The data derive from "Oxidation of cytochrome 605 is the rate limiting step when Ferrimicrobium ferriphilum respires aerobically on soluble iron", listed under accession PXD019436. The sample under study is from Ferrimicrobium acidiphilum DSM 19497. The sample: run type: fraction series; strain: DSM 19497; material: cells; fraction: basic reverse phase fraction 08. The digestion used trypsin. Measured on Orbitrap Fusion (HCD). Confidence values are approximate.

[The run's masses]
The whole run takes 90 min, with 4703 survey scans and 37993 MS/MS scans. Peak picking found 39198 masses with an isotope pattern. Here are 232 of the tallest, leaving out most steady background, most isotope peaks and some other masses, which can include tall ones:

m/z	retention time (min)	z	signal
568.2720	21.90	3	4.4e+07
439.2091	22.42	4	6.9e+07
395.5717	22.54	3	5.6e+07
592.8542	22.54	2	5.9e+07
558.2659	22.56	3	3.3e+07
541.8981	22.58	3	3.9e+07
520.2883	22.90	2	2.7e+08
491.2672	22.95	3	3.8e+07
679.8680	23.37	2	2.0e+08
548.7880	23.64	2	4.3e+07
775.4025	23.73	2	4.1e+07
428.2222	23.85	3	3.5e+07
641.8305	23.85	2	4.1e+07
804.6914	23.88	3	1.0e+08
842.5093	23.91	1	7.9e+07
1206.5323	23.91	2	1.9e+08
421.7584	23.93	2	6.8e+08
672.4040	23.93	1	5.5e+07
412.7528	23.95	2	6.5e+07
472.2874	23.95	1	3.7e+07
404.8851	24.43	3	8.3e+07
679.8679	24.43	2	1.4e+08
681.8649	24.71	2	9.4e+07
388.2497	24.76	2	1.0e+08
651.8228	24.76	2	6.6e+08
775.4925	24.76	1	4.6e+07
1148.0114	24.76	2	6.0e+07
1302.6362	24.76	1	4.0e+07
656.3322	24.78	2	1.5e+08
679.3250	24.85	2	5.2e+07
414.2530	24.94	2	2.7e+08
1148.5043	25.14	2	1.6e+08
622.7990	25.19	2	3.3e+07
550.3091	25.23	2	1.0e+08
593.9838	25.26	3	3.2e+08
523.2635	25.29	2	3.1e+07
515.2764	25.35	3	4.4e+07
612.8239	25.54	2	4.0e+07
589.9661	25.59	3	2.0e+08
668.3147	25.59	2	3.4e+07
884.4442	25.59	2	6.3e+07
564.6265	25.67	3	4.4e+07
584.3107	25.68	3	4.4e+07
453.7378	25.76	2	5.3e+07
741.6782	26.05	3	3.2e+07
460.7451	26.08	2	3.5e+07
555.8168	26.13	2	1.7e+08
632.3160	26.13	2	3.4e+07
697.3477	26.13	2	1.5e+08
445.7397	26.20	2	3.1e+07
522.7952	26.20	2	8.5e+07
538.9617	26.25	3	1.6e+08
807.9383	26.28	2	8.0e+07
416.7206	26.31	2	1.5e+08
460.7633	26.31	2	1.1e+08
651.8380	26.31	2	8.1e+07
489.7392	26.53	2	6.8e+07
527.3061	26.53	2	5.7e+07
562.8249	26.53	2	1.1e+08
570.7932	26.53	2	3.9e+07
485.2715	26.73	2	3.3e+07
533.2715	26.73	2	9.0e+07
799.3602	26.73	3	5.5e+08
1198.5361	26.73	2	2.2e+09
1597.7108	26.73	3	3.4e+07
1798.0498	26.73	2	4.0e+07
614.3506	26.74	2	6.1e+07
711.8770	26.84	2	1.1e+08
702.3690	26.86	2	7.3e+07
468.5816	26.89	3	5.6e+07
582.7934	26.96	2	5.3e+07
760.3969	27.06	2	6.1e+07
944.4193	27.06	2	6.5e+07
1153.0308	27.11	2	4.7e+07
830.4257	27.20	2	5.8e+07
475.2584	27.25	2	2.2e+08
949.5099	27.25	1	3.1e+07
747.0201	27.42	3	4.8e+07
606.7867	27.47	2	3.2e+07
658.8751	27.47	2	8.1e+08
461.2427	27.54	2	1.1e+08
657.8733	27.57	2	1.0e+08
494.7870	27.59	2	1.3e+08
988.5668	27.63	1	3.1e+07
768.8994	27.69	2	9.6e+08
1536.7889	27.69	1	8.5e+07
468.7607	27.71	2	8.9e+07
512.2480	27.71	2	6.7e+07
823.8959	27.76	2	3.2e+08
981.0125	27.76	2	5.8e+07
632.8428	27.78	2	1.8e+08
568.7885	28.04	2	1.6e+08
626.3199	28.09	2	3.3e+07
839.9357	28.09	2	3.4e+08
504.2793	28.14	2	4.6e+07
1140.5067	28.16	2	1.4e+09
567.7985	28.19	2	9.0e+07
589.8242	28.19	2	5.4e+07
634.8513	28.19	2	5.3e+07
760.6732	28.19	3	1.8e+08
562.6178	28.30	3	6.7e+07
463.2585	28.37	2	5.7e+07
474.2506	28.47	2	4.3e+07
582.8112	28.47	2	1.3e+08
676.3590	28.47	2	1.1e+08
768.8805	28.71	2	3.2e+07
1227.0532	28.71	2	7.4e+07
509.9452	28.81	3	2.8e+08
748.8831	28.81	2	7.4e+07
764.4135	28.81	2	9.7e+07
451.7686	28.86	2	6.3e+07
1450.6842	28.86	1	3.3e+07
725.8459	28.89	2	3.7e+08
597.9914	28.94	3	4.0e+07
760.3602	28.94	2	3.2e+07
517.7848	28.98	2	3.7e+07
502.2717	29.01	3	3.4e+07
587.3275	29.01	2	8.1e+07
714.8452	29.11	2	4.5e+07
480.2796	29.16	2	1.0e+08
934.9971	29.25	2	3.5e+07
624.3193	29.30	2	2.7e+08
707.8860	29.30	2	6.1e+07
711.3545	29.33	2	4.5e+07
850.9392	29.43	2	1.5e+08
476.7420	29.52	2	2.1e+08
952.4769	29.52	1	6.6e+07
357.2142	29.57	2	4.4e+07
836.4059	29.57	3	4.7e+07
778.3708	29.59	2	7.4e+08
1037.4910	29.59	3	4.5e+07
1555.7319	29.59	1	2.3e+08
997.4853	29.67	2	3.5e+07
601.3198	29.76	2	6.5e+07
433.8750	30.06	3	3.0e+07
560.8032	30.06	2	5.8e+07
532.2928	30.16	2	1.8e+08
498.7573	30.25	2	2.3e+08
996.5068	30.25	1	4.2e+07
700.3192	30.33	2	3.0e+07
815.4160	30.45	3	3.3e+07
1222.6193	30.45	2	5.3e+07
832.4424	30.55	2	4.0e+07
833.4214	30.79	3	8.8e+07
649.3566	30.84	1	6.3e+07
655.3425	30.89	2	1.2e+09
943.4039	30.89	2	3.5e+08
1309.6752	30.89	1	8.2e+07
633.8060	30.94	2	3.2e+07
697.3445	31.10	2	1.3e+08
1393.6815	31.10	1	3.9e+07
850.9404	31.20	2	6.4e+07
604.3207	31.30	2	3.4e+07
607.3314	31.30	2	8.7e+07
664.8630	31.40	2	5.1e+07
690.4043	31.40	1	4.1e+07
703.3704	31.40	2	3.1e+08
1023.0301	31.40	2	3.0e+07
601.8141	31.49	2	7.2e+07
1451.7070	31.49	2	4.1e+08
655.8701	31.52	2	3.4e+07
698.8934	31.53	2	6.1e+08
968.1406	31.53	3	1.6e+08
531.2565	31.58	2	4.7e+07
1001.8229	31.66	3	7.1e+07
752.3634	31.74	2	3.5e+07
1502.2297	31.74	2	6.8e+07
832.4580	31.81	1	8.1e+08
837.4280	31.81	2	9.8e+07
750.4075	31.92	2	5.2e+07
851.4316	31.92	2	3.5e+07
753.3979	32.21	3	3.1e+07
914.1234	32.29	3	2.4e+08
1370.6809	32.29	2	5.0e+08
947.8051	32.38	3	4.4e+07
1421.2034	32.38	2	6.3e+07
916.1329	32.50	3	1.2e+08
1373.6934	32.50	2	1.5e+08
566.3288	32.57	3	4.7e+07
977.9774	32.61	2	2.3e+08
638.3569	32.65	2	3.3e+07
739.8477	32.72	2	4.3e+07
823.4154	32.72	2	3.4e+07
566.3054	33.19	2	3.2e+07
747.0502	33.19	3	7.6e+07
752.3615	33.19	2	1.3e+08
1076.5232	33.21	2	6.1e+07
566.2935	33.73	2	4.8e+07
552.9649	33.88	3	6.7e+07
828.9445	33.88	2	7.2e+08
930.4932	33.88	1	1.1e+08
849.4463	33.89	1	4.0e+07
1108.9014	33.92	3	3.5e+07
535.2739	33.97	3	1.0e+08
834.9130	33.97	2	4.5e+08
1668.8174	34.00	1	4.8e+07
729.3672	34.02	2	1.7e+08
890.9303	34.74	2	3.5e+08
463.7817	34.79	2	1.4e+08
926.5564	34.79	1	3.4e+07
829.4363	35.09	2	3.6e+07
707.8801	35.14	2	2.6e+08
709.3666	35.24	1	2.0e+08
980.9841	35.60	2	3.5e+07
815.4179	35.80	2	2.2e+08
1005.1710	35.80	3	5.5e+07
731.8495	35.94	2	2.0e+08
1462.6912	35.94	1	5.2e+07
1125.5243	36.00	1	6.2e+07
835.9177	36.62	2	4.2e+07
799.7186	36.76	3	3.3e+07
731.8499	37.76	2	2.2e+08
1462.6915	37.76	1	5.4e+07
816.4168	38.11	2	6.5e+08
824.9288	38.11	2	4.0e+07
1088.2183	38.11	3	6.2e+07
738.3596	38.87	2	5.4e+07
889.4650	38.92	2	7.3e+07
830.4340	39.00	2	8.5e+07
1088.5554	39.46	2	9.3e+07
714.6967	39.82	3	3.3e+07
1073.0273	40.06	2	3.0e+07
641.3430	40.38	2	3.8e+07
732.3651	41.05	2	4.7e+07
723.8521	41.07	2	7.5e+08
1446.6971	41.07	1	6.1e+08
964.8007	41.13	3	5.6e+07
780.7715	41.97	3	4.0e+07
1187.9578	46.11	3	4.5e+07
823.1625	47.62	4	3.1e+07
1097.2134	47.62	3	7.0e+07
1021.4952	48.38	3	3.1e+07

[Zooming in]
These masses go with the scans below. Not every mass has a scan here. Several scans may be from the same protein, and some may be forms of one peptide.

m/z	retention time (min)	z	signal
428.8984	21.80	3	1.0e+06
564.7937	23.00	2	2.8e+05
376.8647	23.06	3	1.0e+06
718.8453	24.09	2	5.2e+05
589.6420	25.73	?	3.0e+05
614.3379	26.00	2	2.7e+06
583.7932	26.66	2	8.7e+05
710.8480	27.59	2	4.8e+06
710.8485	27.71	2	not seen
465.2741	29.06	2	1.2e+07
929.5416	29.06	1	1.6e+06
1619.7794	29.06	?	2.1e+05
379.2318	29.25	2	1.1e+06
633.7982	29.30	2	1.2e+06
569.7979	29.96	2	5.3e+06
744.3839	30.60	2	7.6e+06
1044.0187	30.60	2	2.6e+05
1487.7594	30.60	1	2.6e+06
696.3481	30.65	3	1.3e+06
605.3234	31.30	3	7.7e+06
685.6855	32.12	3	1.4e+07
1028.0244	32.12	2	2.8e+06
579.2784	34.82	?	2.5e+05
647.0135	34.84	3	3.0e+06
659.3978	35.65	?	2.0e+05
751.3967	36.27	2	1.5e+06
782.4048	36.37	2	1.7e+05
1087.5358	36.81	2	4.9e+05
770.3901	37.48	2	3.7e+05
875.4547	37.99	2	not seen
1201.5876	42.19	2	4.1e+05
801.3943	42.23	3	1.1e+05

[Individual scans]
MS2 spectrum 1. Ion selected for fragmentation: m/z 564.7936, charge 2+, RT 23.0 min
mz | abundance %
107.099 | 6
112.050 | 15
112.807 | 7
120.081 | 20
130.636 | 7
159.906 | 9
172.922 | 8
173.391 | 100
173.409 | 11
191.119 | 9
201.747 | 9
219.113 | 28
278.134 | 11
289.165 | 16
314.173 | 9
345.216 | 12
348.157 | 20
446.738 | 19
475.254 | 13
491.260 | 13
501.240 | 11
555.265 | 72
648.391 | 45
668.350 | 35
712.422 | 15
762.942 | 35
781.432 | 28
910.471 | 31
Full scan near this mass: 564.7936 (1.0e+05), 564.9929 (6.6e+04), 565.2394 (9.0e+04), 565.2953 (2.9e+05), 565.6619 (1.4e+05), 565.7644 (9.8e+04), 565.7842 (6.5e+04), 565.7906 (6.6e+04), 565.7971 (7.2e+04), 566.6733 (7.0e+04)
Possible peptides:
1) FAELIHENR [0.99]
From: PTS-dependent dihydroxyacetone kinase, ADP-binding subunit DhaL (dhaL, A0A0D8FQG5)
Peak assignments: 120.08 Imm-F, 191.12 a2, 219.11 b2, 278.13 y4++, 289.17 y2, 314.17 internal-AEL, 348.16 b3, 446.74 y7-H2O++, 491.26 y8++, 555.27 y4, 668.35 y5, 781.43 y6, 910.47 y7

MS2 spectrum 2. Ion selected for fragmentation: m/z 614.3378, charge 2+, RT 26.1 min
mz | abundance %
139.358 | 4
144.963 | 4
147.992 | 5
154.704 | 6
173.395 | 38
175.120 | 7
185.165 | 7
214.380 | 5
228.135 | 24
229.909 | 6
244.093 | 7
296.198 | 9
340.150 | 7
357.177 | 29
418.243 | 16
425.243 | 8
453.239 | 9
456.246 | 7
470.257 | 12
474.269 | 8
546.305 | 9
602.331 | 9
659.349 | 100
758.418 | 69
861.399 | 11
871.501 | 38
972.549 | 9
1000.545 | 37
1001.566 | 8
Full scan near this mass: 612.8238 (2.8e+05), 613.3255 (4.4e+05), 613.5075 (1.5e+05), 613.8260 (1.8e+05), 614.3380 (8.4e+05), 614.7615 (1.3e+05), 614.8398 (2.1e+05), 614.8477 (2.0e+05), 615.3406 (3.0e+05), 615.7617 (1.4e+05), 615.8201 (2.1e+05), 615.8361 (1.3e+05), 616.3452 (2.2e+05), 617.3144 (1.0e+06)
Possible peptides:
1) LNELVGQAVER [0.99]
From: VWA domain containing CoxE-like protein (FEAC_00490, A0A0D8FYG1)
Peak assignments: 175.12 y1, 228.14 b2, 244.09 internal-NE, 340.15 b3-NH3, 357.18 b3, 453.24 b4-NH3, 456.25 internal-NELV, 474.27 y4, 602.33 y5, 659.35 y6, 758.42 y7, 871.50 y8, 1000.55 y9

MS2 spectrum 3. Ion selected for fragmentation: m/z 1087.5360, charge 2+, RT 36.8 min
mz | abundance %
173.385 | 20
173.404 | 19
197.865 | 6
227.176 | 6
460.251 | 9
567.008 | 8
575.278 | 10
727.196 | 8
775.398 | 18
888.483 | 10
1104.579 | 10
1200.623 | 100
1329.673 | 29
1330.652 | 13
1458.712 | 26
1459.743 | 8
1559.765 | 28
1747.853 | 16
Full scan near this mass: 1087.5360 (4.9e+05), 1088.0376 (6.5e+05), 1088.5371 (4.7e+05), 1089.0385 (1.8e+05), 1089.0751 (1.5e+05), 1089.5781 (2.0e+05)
Possible peptides:
1) LIAEGMTEEPNTLSLDIGDR [0.90]
From: XdhC Rossmann domain-containing protein (FEAC_01950, A0A0D8FY90)
Peak assignments: 227.18 b2, 460.25 y4, 575.28 y5, 775.40 y7, 888.48 y8, 1200.62 y11, 1329.67 y12, 1458.71 y13, 1559.77 y14

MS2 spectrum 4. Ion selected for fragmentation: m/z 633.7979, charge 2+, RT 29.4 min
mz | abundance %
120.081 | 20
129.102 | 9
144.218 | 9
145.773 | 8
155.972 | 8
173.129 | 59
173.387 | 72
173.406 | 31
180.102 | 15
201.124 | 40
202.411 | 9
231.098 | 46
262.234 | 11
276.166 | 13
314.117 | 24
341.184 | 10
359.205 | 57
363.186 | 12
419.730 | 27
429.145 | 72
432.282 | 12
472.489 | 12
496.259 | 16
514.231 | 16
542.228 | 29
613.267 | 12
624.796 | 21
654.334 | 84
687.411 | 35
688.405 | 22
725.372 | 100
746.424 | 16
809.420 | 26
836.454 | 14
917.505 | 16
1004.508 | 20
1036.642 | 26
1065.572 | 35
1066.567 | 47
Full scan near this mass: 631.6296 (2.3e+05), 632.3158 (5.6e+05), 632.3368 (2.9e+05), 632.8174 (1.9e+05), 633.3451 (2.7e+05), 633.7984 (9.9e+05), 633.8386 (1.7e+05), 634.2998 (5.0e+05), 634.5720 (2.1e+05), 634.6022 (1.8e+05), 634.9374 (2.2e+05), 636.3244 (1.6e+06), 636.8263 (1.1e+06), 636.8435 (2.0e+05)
Possible peptides:
1) C(pyrocam)GLDLAGTHPSR [0.75]
From: Amidohydrolase (FEAC_09210, A0A0D8FWB9), if the peptide is right
Peak assignments: 314.12 b3, 359.21 y3, 363.19 y7++, 419.73 y8++, 429.15 b4, 496.26 y4, 514.23 a5, 542.23 b5, 613.27 b6, 624.80 precursor-H2O++, 654.33 y6, 725.37 y7, 1066.57 y10

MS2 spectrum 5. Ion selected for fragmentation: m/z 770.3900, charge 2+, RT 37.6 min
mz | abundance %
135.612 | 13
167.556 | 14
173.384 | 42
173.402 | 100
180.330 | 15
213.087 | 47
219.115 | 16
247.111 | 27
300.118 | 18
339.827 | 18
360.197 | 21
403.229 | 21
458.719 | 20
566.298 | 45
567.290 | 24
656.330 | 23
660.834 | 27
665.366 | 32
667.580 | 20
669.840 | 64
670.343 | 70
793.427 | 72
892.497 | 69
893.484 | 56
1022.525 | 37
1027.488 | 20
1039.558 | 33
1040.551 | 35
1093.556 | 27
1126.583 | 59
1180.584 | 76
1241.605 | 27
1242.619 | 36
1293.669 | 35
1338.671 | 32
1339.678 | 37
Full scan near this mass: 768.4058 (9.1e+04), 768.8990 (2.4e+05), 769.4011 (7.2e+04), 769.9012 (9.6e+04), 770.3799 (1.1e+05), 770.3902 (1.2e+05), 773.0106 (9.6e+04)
Possible peptides:
1) M(ox)VLSAEIEALYER [0.90]
From: 2,3,4,5-tetrahydropyridine-2,6-dicarboxylate N-succinyltransferase (dapD, A0A0D8FWR3)
Peak assignments: 219.12 a2, 247.11 b2, 360.20 b3, 893.48 y7, 1022.53 y8, 1093.56 y9, 1180.58 y10, 1293.67 y11

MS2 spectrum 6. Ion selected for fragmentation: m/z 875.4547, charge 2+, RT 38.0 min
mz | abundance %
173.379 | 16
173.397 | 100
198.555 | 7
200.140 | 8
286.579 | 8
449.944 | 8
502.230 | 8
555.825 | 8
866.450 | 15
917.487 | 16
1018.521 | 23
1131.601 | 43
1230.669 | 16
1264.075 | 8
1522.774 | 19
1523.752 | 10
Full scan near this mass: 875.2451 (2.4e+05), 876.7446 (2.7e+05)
Possible peptides:
1) QVYEVLTELDQGSLR [0.90]
From: 2,3,4,5-tetrahydropyridine-2,6-dicarboxylate N-succinyltransferase (dapD, A0A0D8FWR3)
Peak assignments: 200.14 a2, 502.23 b4-H2O, 866.45 precursor-H2O++, 1018.52 y9, 1131.60 y10, 1230.67 y11, 1522.77 y13

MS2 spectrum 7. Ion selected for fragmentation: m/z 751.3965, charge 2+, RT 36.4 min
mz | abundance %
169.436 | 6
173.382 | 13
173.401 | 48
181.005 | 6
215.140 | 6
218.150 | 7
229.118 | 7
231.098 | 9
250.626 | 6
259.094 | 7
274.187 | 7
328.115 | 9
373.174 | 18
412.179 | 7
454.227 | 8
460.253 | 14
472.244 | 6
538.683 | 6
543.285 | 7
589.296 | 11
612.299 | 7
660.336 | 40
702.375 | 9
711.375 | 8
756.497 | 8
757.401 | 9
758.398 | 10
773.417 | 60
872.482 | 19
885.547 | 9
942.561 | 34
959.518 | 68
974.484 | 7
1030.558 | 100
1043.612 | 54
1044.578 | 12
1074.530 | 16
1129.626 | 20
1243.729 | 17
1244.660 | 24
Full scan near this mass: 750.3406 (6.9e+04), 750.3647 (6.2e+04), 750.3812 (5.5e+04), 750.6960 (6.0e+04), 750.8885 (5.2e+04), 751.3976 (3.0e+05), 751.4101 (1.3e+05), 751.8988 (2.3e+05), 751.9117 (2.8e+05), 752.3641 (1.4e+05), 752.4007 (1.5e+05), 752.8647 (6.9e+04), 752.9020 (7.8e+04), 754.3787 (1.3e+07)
Possible peptides:
1) GSIDVASVLAEGEVR [0.99]
From: Magnesium-chelatase 38 kDa subunit (bchI2, A0A0D8FRT8)
Peak assignments: 229.12 internal-ID, 274.19 y2, 373.17 b4, 454.23 b5-H2O, 460.25 y4, 472.24 b5, 543.29 b6, 589.30 y5, 612.30 b7-H2O, 660.34 y6, 711.38 b8-H2O, 773.42 y7, 872.48 y8, 959.52 y9, 1030.56 y10, 1129.63 y11, 1244.66 y12

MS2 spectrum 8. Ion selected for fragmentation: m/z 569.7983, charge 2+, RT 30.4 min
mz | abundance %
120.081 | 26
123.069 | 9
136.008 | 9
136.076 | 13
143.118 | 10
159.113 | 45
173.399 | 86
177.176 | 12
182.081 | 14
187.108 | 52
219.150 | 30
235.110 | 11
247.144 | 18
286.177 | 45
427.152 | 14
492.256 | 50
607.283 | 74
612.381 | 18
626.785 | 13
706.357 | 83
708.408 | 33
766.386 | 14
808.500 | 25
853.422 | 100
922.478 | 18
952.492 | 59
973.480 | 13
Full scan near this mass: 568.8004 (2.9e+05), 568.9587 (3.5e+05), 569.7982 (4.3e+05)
Possible peptides:
1) SVVFVN(deam)GYPR [0.99]
From: Inositol-1-monophosphatase (suhB3, A0A0D8FS16)
Peak assignments: 120.08 Imm-F, 136.08 Imm-Y, 159.11 a2, 187.11 b2, 219.15 internal-VF-CO, 247.14 internal-VF, 286.18 b3, 492.26 y4, 607.28 y5, 706.36 y6, 853.42 y7, 952.49 y8

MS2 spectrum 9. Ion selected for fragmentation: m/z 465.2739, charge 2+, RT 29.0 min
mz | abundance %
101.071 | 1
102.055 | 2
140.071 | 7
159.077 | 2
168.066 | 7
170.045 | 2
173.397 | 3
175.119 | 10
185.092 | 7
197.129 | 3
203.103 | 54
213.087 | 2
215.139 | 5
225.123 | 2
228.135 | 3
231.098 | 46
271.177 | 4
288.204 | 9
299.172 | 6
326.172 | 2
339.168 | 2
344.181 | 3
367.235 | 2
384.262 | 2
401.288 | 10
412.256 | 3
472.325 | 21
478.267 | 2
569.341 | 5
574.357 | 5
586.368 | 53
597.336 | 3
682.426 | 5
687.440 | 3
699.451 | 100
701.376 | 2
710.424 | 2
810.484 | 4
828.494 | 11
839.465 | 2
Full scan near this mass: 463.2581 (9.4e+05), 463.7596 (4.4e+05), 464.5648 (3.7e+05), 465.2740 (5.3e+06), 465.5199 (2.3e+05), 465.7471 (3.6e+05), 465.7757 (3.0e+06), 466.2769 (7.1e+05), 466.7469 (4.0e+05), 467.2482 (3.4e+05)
Possible peptides:
1) TELNAILR [0.99]
From: 2,3,4,5-tetrahydropyridine-2,6-dicarboxylate N-succinyltransferase (dapD, A0A0D8FWR3)
Peak assignments: 102.06 Imm-E, 175.12 y1, 203.10 a2, 213.09 b2-H2O, 228.14 internal-LN, 231.10 b2, 271.18 y2-NH3, 288.20 y2, 299.17 internal-LNA, 326.17 b3-H2O, 344.18 b3, 384.26 y3-NH3, 401.29 y3, 412.26 internal-LNAI, 472.33 y4, 569.34 y5-NH3, 586.37 y5, 682.43 y6-NH3, 699.45 y6, 810.48 y7-H2O, 828.49 y7

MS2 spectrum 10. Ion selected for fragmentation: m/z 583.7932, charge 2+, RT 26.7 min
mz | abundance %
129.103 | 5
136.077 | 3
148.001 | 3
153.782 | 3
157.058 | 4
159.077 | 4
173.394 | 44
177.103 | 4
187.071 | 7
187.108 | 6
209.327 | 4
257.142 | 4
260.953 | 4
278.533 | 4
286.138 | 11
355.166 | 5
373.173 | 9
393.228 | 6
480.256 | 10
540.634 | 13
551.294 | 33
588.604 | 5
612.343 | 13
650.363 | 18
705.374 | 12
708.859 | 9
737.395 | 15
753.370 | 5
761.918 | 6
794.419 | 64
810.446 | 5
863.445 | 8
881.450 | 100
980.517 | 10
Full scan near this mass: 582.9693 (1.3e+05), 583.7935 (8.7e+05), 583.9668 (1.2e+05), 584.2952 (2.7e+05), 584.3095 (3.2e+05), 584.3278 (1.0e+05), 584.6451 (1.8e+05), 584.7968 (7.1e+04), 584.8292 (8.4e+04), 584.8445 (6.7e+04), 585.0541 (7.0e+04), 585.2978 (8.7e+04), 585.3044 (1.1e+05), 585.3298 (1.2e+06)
Possible peptides:
1) ADVSGSVASFAR [0.99]
From: VWA domain containing CoxE-like protein (FEAC_00490, A0A0D8FYG1)
Peak assignments: 159.08 a2, 187.07 b2, 187.11 internal-VS, 286.14 b3, 355.17 b4-H2O, 373.17 b4, 393.23 y3, 480.26 y4, 551.29 y5, 650.36 y6, 737.40 y7, 794.42 y8, 863.45 y9-H2O, 881.45 y9, 980.52 y10

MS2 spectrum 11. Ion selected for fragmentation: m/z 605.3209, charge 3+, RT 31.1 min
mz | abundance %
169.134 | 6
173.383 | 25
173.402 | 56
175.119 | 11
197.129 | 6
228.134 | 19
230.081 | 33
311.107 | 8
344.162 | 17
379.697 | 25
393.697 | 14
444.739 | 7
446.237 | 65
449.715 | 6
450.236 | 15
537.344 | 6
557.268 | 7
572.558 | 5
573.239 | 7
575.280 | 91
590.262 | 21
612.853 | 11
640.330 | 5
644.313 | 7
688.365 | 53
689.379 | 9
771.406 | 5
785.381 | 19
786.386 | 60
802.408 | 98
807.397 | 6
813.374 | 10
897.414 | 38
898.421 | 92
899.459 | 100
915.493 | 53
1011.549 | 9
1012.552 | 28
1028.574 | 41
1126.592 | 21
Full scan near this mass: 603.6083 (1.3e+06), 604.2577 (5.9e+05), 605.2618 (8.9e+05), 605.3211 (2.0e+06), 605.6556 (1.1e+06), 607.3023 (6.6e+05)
Possible peptides:
1) MKSDQPVIINLEGVDR [0.99]
From: Cell division protein SepF (sepF, A0A0D8FWK0)
Peak assignments: 169.13 internal-PV-CO, 175.12 y1, 197.13 internal-PV, 228.13 internal-IN, 344.16 b6++, 393.70 b7++, 446.24 y4, 450.24 b8++, 537.34 internal-PVIIN, 557.27 y5-H2O, 573.24 b5-NH3, 575.28 y5, 590.26 b5, 612.85 y11++, 688.37 y6, 785.38 y7-NH3, 786.39 b7, 802.41 y7, 899.46 b8, 915.49 y8, 1011.55 y9-NH3, 1012.55 b9, 1028.57 y9, 1126.59 b10

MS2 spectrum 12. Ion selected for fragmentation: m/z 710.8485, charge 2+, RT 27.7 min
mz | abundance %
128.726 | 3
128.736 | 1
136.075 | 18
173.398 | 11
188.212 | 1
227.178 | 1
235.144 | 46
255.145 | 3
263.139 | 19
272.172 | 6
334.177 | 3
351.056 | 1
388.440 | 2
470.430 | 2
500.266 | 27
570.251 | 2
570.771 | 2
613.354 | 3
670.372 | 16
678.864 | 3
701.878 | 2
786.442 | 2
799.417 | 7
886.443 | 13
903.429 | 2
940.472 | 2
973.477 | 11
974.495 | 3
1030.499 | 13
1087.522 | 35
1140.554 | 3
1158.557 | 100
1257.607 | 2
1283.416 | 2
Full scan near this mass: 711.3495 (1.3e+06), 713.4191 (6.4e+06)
Possible peptides:
1) YVAGGSSEGLPMPR [0.99]
From: Undecaprenyl-phosphate mannosyltransferase (FEAC_23820, A0A0D8FRK5)
Peak assignments: 136.08 Imm-Y, 235.14 a2, 255.15 y2-NH3, 263.14 b2, 272.17 y2, 334.18 b3, 500.27 y4, 570.77 y12-H2O++, 613.35 y5, 670.37 y6, 799.42 y7, 886.44 y8, 903.43 b10-H2O, 973.48 y9, 1030.50 y10, 1087.52 y11, 1140.55 y12-H2O, 1158.56 y12

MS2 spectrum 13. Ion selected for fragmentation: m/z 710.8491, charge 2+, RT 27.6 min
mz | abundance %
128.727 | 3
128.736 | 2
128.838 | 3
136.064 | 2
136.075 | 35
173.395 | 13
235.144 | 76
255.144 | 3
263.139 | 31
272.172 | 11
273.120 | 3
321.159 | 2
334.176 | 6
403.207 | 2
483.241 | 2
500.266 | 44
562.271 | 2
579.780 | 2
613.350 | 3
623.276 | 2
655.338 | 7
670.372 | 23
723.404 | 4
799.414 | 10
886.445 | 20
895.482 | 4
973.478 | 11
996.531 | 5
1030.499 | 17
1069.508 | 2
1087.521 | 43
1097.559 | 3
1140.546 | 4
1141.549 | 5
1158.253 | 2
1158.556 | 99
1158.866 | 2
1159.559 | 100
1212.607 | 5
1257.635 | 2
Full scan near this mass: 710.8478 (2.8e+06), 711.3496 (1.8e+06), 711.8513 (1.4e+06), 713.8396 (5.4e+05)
The same precursor as scan 12 and at about the same time. Recurring here: that scan's y5, y6, y7, y8, y9, y10, y11 and y12.
Possible peptides:
1) YVAGGSSEGLPMPR [0.99]
From: Undecaprenyl-phosphate mannosyltransferase (FEAC_23820, A0A0D8FRK5)
Peak assignments: 136.08 Imm-Y, 235.14 a2, 255.14 y2-NH3, 263.14 b2, 272.17 y2, 273.12 internal-AGGS, 334.18 b3, 483.24 y4-NH3, 500.27 y4, 579.78 y12++, 613.35 y5, 670.37 y6, 799.41 y7, 886.45 y8, 973.48 y9, 1030.50 y10, 1069.51 y11-H2O, 1087.52 y11, 1140.55 y12-H2O, 1141.55 y12-H2O 13C, 1158.56 y12, 1159.56 y12 13C, 1257.64 y13

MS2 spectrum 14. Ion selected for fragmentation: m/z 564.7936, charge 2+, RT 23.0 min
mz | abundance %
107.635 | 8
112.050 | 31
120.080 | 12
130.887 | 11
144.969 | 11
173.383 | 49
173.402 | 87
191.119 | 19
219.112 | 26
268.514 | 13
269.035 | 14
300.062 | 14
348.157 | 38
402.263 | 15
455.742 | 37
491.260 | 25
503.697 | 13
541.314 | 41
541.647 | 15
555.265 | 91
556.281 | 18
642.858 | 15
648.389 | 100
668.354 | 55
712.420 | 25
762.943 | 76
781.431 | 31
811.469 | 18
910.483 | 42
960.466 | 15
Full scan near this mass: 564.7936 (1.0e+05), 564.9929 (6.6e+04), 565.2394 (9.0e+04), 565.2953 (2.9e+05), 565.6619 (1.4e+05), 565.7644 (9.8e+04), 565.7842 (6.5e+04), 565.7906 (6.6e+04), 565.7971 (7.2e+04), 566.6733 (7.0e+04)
The same precursor as scan 1 and at about the same time. Shared peaks include that scan's b2, b3, y4, y5, y6, y7 and y8++.
Possible peptides:
1) FAELIHENR [0.99]
From: PTS-dependent dihydroxyacetone kinase, ADP-binding subunit DhaL (dhaL, A0A0D8FQG5)
Peak assignments: 120.08 Imm-F, 191.12 a2, 219.11 b2, 348.16 b3, 455.74 y7++, 491.26 y8++, 555.27 y4, 556.28 precursor-NH3++, 668.35 y5, 781.43 y6, 910.48 y7

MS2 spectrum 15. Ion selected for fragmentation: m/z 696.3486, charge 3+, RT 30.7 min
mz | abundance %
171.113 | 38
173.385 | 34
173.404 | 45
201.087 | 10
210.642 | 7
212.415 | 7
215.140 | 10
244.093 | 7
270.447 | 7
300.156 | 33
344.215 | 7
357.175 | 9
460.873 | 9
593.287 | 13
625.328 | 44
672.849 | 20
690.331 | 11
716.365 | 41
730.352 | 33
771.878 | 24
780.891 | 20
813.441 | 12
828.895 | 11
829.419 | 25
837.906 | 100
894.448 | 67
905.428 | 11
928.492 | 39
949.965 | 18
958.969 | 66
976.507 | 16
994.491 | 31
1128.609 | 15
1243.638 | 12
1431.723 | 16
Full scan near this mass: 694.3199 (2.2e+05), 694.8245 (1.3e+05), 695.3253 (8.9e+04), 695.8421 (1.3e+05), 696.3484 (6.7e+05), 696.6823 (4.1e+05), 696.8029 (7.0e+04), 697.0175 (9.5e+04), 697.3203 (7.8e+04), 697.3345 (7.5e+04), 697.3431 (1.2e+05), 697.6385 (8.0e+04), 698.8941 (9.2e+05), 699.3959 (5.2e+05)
Possible peptides:
1) VAELDQSTDTVVVHEW(diox)VK [0.85]
From: 2,3,4,5-tetrahydropyridine-2,6-dicarboxylate N-succinyltransferase (dapD, A0A0D8FWR3)
Peak assignments: 171.11 b2, 201.09 internal-AE, 244.09 internal-DQ, 300.16 b3, 357.18 internal-LDQ, 593.29 y4, 672.85 y11++, 716.37 y12++, 730.35 y5, 771.88 y13-NH3++, 828.90 y14-H2O++, 829.42 y6, 837.91 y14++, 894.45 y15++, 928.49 y7, 949.97 y16-H2O++, 958.97 y16++, 994.49 y17++, 1128.61 y9, 1243.64 y10, 1431.72 y12

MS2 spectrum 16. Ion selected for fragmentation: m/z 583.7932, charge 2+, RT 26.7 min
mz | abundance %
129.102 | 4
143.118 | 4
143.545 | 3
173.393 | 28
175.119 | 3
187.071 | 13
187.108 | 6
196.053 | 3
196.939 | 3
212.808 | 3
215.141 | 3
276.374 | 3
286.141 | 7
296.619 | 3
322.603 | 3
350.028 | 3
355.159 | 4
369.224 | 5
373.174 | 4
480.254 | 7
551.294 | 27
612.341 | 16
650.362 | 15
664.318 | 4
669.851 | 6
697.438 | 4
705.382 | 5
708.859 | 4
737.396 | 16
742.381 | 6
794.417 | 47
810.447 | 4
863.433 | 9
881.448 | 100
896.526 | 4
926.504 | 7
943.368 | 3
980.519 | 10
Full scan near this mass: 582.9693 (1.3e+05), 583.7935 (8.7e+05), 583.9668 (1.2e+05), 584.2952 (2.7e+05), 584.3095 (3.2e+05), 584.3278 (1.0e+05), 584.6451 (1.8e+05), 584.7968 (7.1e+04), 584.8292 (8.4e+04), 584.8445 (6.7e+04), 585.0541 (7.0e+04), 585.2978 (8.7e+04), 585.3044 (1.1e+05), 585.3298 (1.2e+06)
Same precursor as scan 10 and at about the same time. Shared peaks include that scan's b4, y4, y5, y6, y7, y8, y9 and y10.
Possible peptides:
1) ADVSGSVASFAR [0.99]
From: VWA domain containing CoxE-like protein (FEAC_00490, A0A0D8FYG1)
Peak assignments: 175.12 y1, 187.07 b2, 187.11 internal-VS, 286.14 b3, 355.16 b4-H2O, 373.17 b4, 480.25 y4, 551.29 y5, 650.36 y6, 737.40 y7, 794.42 y8, 863.43 y9-H2O, 881.45 y9, 980.52 y10

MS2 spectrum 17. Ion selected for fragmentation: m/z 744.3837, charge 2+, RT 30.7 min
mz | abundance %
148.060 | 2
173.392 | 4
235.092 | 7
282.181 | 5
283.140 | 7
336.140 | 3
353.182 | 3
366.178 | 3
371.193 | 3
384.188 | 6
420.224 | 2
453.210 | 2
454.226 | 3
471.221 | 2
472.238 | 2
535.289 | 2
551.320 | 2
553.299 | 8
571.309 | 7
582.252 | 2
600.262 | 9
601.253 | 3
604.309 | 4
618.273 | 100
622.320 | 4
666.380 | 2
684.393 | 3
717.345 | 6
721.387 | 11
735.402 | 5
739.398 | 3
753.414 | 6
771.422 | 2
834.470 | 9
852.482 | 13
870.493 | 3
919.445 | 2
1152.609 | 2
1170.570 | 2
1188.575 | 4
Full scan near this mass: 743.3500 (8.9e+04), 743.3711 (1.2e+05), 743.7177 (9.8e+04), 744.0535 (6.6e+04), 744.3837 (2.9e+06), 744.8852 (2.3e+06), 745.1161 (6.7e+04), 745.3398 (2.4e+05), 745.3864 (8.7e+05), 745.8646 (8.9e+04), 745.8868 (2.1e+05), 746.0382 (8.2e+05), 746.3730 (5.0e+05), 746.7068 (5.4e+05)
Possible peptides:
1) LSVPTATTVPGQTSE [0.99]
From: Alpha/beta hydrolase family protein (FEAC_21100, A0A0D8FS68)
Peak assignments: 148.06 y1, 235.09 y2, 282.18 b3-H2O, 283.14 internal-PGQ, 336.14 y3, 371.19 internal-PTAT, 384.19 internal-PGQT, 471.22 internal-PGQTS, 472.24 internal-PTATT, 551.32 b6-H2O, 571.31 internal-PTATTV, 600.26 y6-H2O, 601.25 y6-NH3, 618.27 y6, 717.35 y7, 753.41 b8-H2O, 771.42 b8, 852.48 b9-H2O, 870.49 b9, 919.45 y9, 1170.57 y12-H2O, 1188.58 y12

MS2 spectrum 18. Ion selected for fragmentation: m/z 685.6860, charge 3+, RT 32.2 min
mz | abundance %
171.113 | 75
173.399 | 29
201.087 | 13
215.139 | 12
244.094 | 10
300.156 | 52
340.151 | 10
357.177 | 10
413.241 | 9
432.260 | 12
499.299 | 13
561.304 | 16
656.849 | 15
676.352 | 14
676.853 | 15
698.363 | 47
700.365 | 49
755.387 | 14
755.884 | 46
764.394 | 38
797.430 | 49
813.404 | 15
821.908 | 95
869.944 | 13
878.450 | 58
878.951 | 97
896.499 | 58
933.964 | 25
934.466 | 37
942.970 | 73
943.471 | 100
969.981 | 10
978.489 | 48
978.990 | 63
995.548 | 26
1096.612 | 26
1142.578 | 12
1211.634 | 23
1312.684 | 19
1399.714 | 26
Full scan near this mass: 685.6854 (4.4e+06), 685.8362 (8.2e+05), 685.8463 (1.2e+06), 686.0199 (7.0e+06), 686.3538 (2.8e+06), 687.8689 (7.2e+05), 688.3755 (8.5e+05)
Relative to scan 15, this peptide measures about 31.99 Da lighter. Recurring here: scan 15's b2 and b3. Shifted by that mass: scan 15's y4 to 561.30, y5 to 698.36, y6 to 797.43, y7 to 896.50, y9 to 1096.61.
Possible peptides:
1) VAELDQSTDTVVVHEWVK [0.99]
From: 2,3,4,5-tetrahydropyridine-2,6-dicarboxylate N-succinyltransferase (dapD, A0A0D8FWR3)
Peak assignments: 171.11 b2, 201.09 internal-AE, 244.09 internal-DQ, 300.16 b3, 357.18 internal-LDQ, 413.24 b4, 432.26 y3, 561.30 y4, 656.85 y11++, 698.36 y5, 700.37 y12++, 755.39 y13-H2O++, 755.88 y13-NH3++, 764.39 y13++, 797.43 y6, 821.91 y14++, 869.94 y15-NH3++, 878.45 y15++, 878.95 y15++ 13C, 896.50 y7, 933.96 y16-H2O++, 934.47 y16-NH3++, 942.97 y16++, 943.47 y16++ 13C, 969.98 y17-NH3++, 978.49 y17++, 978.99 y17++ 13C, 1096.61 y9, 1211.63 y10, 1312.68 y11, 1399.71 y12

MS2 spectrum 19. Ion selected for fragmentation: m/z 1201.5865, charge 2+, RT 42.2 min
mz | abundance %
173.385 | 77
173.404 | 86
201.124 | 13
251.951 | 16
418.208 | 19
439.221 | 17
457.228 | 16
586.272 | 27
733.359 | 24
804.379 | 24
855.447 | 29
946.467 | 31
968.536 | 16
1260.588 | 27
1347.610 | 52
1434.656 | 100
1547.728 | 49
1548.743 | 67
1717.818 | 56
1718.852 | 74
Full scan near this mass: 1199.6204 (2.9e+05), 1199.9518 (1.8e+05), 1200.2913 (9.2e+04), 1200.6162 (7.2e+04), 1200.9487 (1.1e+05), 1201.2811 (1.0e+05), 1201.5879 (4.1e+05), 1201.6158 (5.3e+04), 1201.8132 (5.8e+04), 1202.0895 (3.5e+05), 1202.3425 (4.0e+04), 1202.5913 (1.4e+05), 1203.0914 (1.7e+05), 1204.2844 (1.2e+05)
Possible peptides:
1) EVLDEVGLLSSANEAAASLDADGR [0.90]
From: ABC transporter domain-containing protein (FEAC_06090, A0A0D8FWL7)
Peak assignments: 201.12 a2, 418.21 y4, 439.22 b4-H2O, 457.23 b4, 586.27 b5, 733.36 y7, 804.38 y8, 855.45 b8, 946.47 y10, 968.54 b9, 1260.59 y13, 1347.61 y14, 1434.66 y15, 1547.73 y16, 1548.74 y16 13C, 1717.82 y18

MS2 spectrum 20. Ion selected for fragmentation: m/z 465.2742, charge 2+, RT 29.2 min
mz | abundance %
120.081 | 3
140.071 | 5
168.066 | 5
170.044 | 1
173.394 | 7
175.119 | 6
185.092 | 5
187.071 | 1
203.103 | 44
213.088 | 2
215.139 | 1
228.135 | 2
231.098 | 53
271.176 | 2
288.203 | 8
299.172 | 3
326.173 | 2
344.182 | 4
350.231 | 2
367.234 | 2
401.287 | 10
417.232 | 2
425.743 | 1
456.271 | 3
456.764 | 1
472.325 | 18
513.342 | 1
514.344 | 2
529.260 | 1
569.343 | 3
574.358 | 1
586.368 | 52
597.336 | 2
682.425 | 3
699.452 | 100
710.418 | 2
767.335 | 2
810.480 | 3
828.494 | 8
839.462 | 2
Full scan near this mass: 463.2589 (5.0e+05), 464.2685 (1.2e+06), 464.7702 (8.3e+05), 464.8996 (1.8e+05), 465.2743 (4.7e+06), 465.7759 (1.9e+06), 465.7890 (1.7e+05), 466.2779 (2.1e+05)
The same precursor as scan 9 and at about the same time. The peaks in common include scan 9's b3, y1, y2, y3, y4, y5, y6 and y7.
Possible peptides:
1) TELNAILR [0.99]
From: 2,3,4,5-tetrahydropyridine-2,6-dicarboxylate N-succinyltransferase (dapD, A0A0D8FWR3)
Peak assignments: 175.12 y1, 203.10 a2, 213.09 b2-H2O, 228.14 internal-LN, 231.10 b2, 271.18 y2-NH3, 288.20 y2, 299.17 internal-LNA, 326.17 b3-H2O, 344.18 b3, 350.23 y6++, 401.29 y3, 456.27 precursor-H2O++, 456.76 precursor-NH3++, 472.33 y4, 529.26 b5, 569.34 y5-NH3, 586.37 y5, 682.43 y6-NH3, 699.45 y6, 810.48 y7-H2O, 828.49 y7

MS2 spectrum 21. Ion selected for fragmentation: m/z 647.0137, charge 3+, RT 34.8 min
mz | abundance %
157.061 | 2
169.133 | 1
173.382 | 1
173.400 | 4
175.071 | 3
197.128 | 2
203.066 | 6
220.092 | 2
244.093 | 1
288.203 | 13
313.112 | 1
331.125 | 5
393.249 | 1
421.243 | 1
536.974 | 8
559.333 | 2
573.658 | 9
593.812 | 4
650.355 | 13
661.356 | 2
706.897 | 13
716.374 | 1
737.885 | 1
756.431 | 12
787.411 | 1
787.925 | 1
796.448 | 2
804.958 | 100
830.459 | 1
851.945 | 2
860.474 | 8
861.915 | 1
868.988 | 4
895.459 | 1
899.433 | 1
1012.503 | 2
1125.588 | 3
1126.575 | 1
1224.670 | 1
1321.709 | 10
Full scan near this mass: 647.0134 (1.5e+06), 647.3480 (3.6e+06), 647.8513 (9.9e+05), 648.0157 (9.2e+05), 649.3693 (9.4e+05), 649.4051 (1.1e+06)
Possible peptides:
1) SDQPVIINLEGVDRDLR [0.99]
From: Cell division protein SepF (sepF, A0A0D8FWK0)
Peak assignments: 169.13 internal-PV-CO, 175.07 a2, 197.13 internal-PV, 203.07 b2, 244.09 internal-DQ, 288.20 y2, 313.11 b3-H2O, 331.13 b3, 536.97 y14+++, 559.33 y4, 593.81 y10++, 650.36 y11++, 706.90 y12++, 756.43 y13++, 796.45 y14-NH3++, 804.96 y14++, 860.47 y15-NH3++, 868.99 y15++

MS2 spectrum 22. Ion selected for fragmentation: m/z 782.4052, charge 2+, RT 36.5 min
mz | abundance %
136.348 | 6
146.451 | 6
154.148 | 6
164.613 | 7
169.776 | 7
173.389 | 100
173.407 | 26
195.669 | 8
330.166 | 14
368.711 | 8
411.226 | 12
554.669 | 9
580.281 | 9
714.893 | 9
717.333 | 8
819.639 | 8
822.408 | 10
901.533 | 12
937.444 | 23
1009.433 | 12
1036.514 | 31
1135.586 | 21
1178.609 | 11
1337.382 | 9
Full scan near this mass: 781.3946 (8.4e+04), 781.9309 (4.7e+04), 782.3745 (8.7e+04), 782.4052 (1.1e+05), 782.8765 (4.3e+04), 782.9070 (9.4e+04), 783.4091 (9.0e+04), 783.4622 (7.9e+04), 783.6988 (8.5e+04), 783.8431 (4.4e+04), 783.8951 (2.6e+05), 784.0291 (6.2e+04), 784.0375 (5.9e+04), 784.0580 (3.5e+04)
Possible peptides:
1) LDTVVVDIESNGFR [0.90]
From: Magnesium-chelatase 38 kDa subunit (bchI2, A0A0D8FRT8)
Peak assignments: 330.17 b3, 411.23 b4-H2O, 580.28 y5, 822.41 y7, 937.44 y8, 1036.51 y9, 1135.59 y10

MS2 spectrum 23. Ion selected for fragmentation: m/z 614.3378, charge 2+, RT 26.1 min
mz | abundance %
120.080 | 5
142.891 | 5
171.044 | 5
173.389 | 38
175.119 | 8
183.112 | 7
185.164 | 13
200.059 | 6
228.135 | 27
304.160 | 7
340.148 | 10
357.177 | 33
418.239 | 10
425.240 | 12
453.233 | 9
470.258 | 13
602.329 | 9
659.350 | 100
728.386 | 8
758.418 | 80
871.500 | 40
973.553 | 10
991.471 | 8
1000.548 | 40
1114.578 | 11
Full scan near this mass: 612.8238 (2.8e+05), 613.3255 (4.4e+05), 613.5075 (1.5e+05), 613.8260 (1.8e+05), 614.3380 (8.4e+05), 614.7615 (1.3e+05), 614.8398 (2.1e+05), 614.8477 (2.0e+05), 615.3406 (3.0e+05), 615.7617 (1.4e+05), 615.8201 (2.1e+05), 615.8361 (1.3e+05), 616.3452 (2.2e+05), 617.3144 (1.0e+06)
The same precursor as scan 2 and at about the same time. Recurring here: scan 2's b2, b3, y1, y5, y6, y7, y8 and y9.
Possible peptides:
1) LNELVGQAVER [0.99]
From: VWA domain containing CoxE-like protein (FEAC_00490, A0A0D8FYG1)
Peak assignments: 175.12 y1, 228.14 b2, 304.16 y2, 340.15 b3-NH3, 357.18 b3, 453.23 b4-NH3, 470.26 b4, 602.33 y5, 659.35 y6, 758.42 y7, 871.50 y8, 1000.55 y9, 1114.58 y10

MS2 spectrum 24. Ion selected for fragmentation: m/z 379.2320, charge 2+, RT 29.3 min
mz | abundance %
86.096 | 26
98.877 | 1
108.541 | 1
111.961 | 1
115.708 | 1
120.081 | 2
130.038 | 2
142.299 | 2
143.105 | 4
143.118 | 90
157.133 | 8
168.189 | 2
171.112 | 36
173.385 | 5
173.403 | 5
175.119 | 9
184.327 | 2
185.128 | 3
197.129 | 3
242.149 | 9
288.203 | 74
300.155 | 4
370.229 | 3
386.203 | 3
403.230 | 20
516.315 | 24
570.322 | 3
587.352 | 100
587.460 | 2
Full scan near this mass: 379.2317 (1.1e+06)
Possible peptides:
1) GLALDLR [0.99]
From: Magnesium-chelatase 38 kDa subunit (bchI2, A0A0D8FRT8)
Peak assignments: 86.10 Imm-L/I, 143.12 a2, 157.13 internal-LA-CO, 171.11 b2, 175.12 y1, 185.13 internal-LA, 242.15 b3, 288.20 y2, 300.16 internal-ALD, 370.23 precursor-H2O++, 386.20 y3-NH3, 403.23 y3, 516.32 y4, 570.32 y5-NH3, 587.35 y5

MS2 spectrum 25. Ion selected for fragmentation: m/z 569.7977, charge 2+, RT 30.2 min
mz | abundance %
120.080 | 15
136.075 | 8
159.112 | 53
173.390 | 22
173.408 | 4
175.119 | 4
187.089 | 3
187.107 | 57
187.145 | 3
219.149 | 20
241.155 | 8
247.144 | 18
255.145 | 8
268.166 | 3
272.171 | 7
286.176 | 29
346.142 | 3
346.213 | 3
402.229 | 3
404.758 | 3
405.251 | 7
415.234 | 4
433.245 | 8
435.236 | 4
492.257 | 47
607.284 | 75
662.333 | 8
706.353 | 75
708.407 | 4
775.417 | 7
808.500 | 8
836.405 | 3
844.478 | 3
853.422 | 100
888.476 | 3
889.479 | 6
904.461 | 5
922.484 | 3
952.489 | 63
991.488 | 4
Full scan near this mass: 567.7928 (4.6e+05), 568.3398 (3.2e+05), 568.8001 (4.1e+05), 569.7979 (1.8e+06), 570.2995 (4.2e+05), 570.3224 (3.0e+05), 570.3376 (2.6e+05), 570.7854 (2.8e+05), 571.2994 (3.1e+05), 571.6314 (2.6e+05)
The same precursor as scan 8 and at about the same time. Shared peaks include that scan's b2, b3, y4, y5, y6, y7 and y8.
Possible peptides:
1) SVVFVN(deam)GYPR [0.99]
From: Inositol-1-monophosphatase (suhB3, A0A0D8FS16)
Peak assignments: 120.08 Imm-F, 136.08 Imm-Y, 159.11 a2, 175.12 y1, 187.11 b2, 219.15 internal-VF-CO, 247.14 internal-VF, 255.15 y2-NH3, 268.17 b3-H2O, 272.17 y2, 286.18 b3, 346.21 internal-VVF, 405.25 a4, 415.23 b4-H2O, 433.25 b4, 435.24 y3, 492.26 y4, 607.28 y5, 706.35 y6, 853.42 y7, 952.49 y8

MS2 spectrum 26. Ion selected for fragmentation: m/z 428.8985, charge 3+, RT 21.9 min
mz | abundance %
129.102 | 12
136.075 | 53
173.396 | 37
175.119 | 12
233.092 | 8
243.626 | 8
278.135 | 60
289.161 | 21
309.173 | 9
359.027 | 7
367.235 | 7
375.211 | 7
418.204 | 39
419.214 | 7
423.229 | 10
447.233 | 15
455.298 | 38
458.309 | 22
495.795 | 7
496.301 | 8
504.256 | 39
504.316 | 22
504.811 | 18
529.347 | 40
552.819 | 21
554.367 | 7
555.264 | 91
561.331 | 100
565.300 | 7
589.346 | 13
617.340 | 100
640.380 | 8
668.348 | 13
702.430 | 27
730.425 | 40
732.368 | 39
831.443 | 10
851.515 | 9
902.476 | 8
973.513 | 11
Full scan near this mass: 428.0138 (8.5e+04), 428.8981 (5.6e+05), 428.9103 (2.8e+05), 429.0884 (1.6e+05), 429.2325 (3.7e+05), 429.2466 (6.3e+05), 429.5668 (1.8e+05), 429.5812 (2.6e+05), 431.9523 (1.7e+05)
Compared with scan 1, the neutral mass is about 156.10 Da heavier. Shared peaks include that scan's y2, y4, y4++ and y5. Moved by the same mass: scan 1's b2 to 375.21 (b3 here), b3 to 504.26 (b4 here).
Possible peptides:
1) RFAELIHENR [0.99]
From: PTS-dependent dihydroxyacetone kinase, ADP-binding subunit DhaL (dhaL, A0A0D8FQG5)
Peak assignments: 175.12 y1, 243.63 b4-H2O++, 278.14 y4++, 289.16 y2, 309.17 b5++, 375.21 b3, 418.20 y3, 504.26 b4, 555.26 y4, 589.35 a5, 617.34 b5, 668.35 y5, 702.43 a6, 730.43 b6

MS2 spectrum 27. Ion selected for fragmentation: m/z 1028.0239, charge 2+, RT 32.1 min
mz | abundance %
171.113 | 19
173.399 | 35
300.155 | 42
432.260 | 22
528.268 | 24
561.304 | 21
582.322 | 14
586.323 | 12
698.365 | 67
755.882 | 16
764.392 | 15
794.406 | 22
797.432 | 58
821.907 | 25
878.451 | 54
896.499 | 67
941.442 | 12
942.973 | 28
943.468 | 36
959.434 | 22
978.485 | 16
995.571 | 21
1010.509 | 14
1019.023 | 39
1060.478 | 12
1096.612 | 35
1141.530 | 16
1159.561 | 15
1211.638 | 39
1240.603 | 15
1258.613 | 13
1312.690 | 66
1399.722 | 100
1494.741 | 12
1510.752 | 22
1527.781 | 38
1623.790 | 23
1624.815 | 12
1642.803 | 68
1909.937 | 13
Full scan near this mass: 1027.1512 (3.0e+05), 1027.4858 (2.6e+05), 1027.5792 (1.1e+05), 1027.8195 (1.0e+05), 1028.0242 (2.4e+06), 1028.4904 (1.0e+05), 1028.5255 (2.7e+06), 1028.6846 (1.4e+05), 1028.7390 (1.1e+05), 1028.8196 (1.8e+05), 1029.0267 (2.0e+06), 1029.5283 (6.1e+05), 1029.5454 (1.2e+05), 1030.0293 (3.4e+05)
Same neutral mass as scan 18, at another charge and at about the same time. The peaks in common include that scan's y10, y11, y12, y13++, y14++, y15++, y16++ and y17++.
Possible peptides:
1) VAELDQSTDTVVVHEWVK [0.99]
From: 2,3,4,5-tetrahydropyridine-2,6-dicarboxylate N-succinyltransferase (dapD, A0A0D8FWR3)
Peak assignments: 171.11 b2, 300.16 b3, 432.26 y3, 528.27 b5, 561.30 y4, 698.37 y5, 755.88 y13-NH3++, 764.39 y13++, 797.43 y6, 821.91 y14++, 878.45 y15++, 896.50 y7, 942.97 y16++, 943.47 y16++ 13C, 959.43 b9, 978.49 y17++, 995.57 y8, 1019.02 precursor-H2O++, 1060.48 b10, 1096.61 y9, 1141.53 b11-H2O, 1159.56 b11, 1211.64 y10, 1240.60 b12-H2O, 1258.61 b12, 1312.69 y11, 1399.72 y12, 1494.74 b14, 1510.75 y13-NH3, 1527.78 y13, 1623.79 b15, 1624.82 y14-H2O, 1642.80 y14

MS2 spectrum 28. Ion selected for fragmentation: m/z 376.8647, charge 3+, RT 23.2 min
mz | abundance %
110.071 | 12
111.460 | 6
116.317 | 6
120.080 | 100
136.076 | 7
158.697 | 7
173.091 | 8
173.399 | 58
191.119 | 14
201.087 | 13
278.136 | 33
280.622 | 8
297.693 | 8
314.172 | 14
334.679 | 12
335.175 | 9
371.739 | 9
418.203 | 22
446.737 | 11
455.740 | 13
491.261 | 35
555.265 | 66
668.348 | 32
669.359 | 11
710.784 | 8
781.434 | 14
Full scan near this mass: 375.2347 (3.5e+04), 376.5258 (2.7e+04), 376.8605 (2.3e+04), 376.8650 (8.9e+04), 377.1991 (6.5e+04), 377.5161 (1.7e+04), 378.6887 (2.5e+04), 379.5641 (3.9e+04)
Same neutral mass as scan 1, in a different charge state and at about the same time. Recurring here: scan 1's y4, y4++, y5, y6 and y8++.
Possible peptides:
1) FAELIHENR [0.99]
From: PTS-dependent dihydroxyacetone kinase, ADP-binding subunit DhaL (dhaL, A0A0D8FQG5)
Peak assignments: 110.07 Imm-H, 120.08 Imm-F, 173.09 internal-AE-CO, 191.12 a2, 201.09 internal-AE, 278.14 y4++, 314.17 internal-AEL, 334.68 y5++, 418.20 y3, 446.74 y7-H2O++, 455.74 y7++, 491.26 y8++, 555.27 y4, 668.35 y5, 781.43 y6

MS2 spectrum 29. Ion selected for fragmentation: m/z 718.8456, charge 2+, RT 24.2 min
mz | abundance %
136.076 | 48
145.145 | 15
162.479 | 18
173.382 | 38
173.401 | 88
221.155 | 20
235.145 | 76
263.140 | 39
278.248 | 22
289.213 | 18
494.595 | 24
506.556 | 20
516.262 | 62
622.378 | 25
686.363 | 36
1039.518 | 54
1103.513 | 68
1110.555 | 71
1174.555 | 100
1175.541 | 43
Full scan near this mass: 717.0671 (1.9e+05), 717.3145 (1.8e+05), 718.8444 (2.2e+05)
Against scan 13, this peptide measures about 15.99 Da heavier. Shared peaks include that scan's b2. Moved by the same mass: that scan's y4 to 516.26, y6 to 686.36, y11 to 1103.51, y12 to 1174.56.
Possible peptides:
1) YVAGGSSEGLPM(ox)PR [0.90]
From: Undecaprenyl-phosphate mannosyltransferase (FEAC_23820, A0A0D8FRK5)
Peak assignments: 136.08 Imm-Y, 235.15 a2, 263.14 b2, 516.26 y4, 686.36 y6, 1039.52 y11-CH4SO, 1103.51 y11, 1110.56 y12-CH4SO, 1174.56 y12

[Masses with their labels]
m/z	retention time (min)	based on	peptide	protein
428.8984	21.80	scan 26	RFAELIHENR	dhaL
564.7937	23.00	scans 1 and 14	FAELIHENR	dhaL
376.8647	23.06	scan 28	FAELIHENR	dhaL
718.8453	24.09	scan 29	YVAGGSSEGLPM(ox)PR	Undecaprenyl-phosphate mannosyltransferase (A0A0D8FRK5)
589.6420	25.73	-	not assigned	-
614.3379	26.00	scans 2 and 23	LNELVGQAVER	VWA domain containing CoxE-like protein (A0A0D8FYG1)
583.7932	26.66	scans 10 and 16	ADVSGSVASFAR	VWA domain containing CoxE-like protein (A0A0D8FYG1)
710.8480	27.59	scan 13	YVAGGSSEGLPMPR	Undecaprenyl-phosphate mannosyltransferase (A0A0D8FRK5)
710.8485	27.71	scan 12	YVAGGSSEGLPMPR	Undecaprenyl-phosphate mannosyltransferase (A0A0D8FRK5)
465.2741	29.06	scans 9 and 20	TELNAILR	dapD
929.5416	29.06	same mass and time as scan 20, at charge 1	TELNAILR	dapD
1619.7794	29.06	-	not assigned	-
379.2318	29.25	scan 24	GLALDLR	bchI2
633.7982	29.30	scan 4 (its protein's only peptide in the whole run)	C(pyrocam)GLDLAGTHPSR (uncertain)	Amidohydrolase (A0A0D8FWB9), if the peptide is right (rests on one peptide)
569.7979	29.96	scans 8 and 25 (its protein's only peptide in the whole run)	SVVFVN(deam)GYPR	suhB3 (rests on one peptide)
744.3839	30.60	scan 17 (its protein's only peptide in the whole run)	LSVPTATTVPGQTSE	Alpha/beta hydrolase family protein (A0A0D8FS68) (rests on one peptide)
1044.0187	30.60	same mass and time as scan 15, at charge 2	VAELDQSTDTVVVHEW(diox)VK	dapD
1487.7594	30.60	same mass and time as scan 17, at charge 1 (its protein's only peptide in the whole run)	LSVPTATTVPGQTSE	Alpha/beta hydrolase family protein (A0A0D8FS68) (rests on one peptide)
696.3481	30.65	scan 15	VAELDQSTDTVVVHEW(diox)VK	dapD
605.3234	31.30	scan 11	MKSDQPVIINLEGVDR	sepF
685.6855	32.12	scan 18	VAELDQSTDTVVVHEWVK	dapD
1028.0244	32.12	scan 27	VAELDQSTDTVVVHEWVK	dapD
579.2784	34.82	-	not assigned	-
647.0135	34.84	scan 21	SDQPVIINLEGVDRDLR	sepF
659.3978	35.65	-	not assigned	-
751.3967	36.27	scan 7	GSIDVASVLAEGEVR	bchI2
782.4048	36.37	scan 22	LDTVVVDIESNGFR	bchI2
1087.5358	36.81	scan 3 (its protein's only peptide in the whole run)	LIAEGMTEEPNTLSLDIGDR	XdhC Rossmann domain-containing protein (A0A0D8FY90) (rests on one peptide)
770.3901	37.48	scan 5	M(ox)VLSAEIEALYER	dapD
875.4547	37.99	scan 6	QVYEVLTELDQGSLR	dapD
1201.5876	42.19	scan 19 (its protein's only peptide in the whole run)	EVLDEVGLLSSANEAAASLDADGR	ABC transporter domain-containing protein (A0A0D8FWL7) (rests on one peptide)
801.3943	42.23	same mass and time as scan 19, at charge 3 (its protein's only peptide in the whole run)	EVLDEVGLLSSANEAAASLDADGR	ABC transporter domain-containing protein (A0A0D8FWL7) (rests on one peptide)

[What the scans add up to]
- Scans 1, 14, 26 and 28: 2 peptides of PTS-dependent dihydroxyacetone kinase, ADP-binding subunit DhaL (dhaL, A0A0D8FQG5). These scans cover residues 12-21 of its 211 residues.
- Scans 2, 10, 16 and 23: 2 peptides of VWA domain containing CoxE-like protein (FEAC_00490, A0A0D8FYG1). These scans cover residues 100-110 and 280-291 of its 445 residues.
- Scans 5, 6, 9, 15, 18, 20 and 27: 4 peptides of 2,3,4,5-tetrahydropyridine-2,6-dicarboxylate N-succinyltransferase (dapD, A0A0D8FWR3). These scans cover residues 1-13, 27-59 and 261-268 of its 274 residues.
- Scans 7, 22 and 24: 3 peptides of Magnesium-chelatase 38 kDa subunit (bchI2, A0A0D8FRT8). These scans cover residues 73-87, 493-499 and 539-552 of its 573 residues.
- Scans 11 and 21: 2 peptides of Cell division protein SepF (sepF, A0A0D8FWK0). These scans cover residues 99-117 of its 174 residues.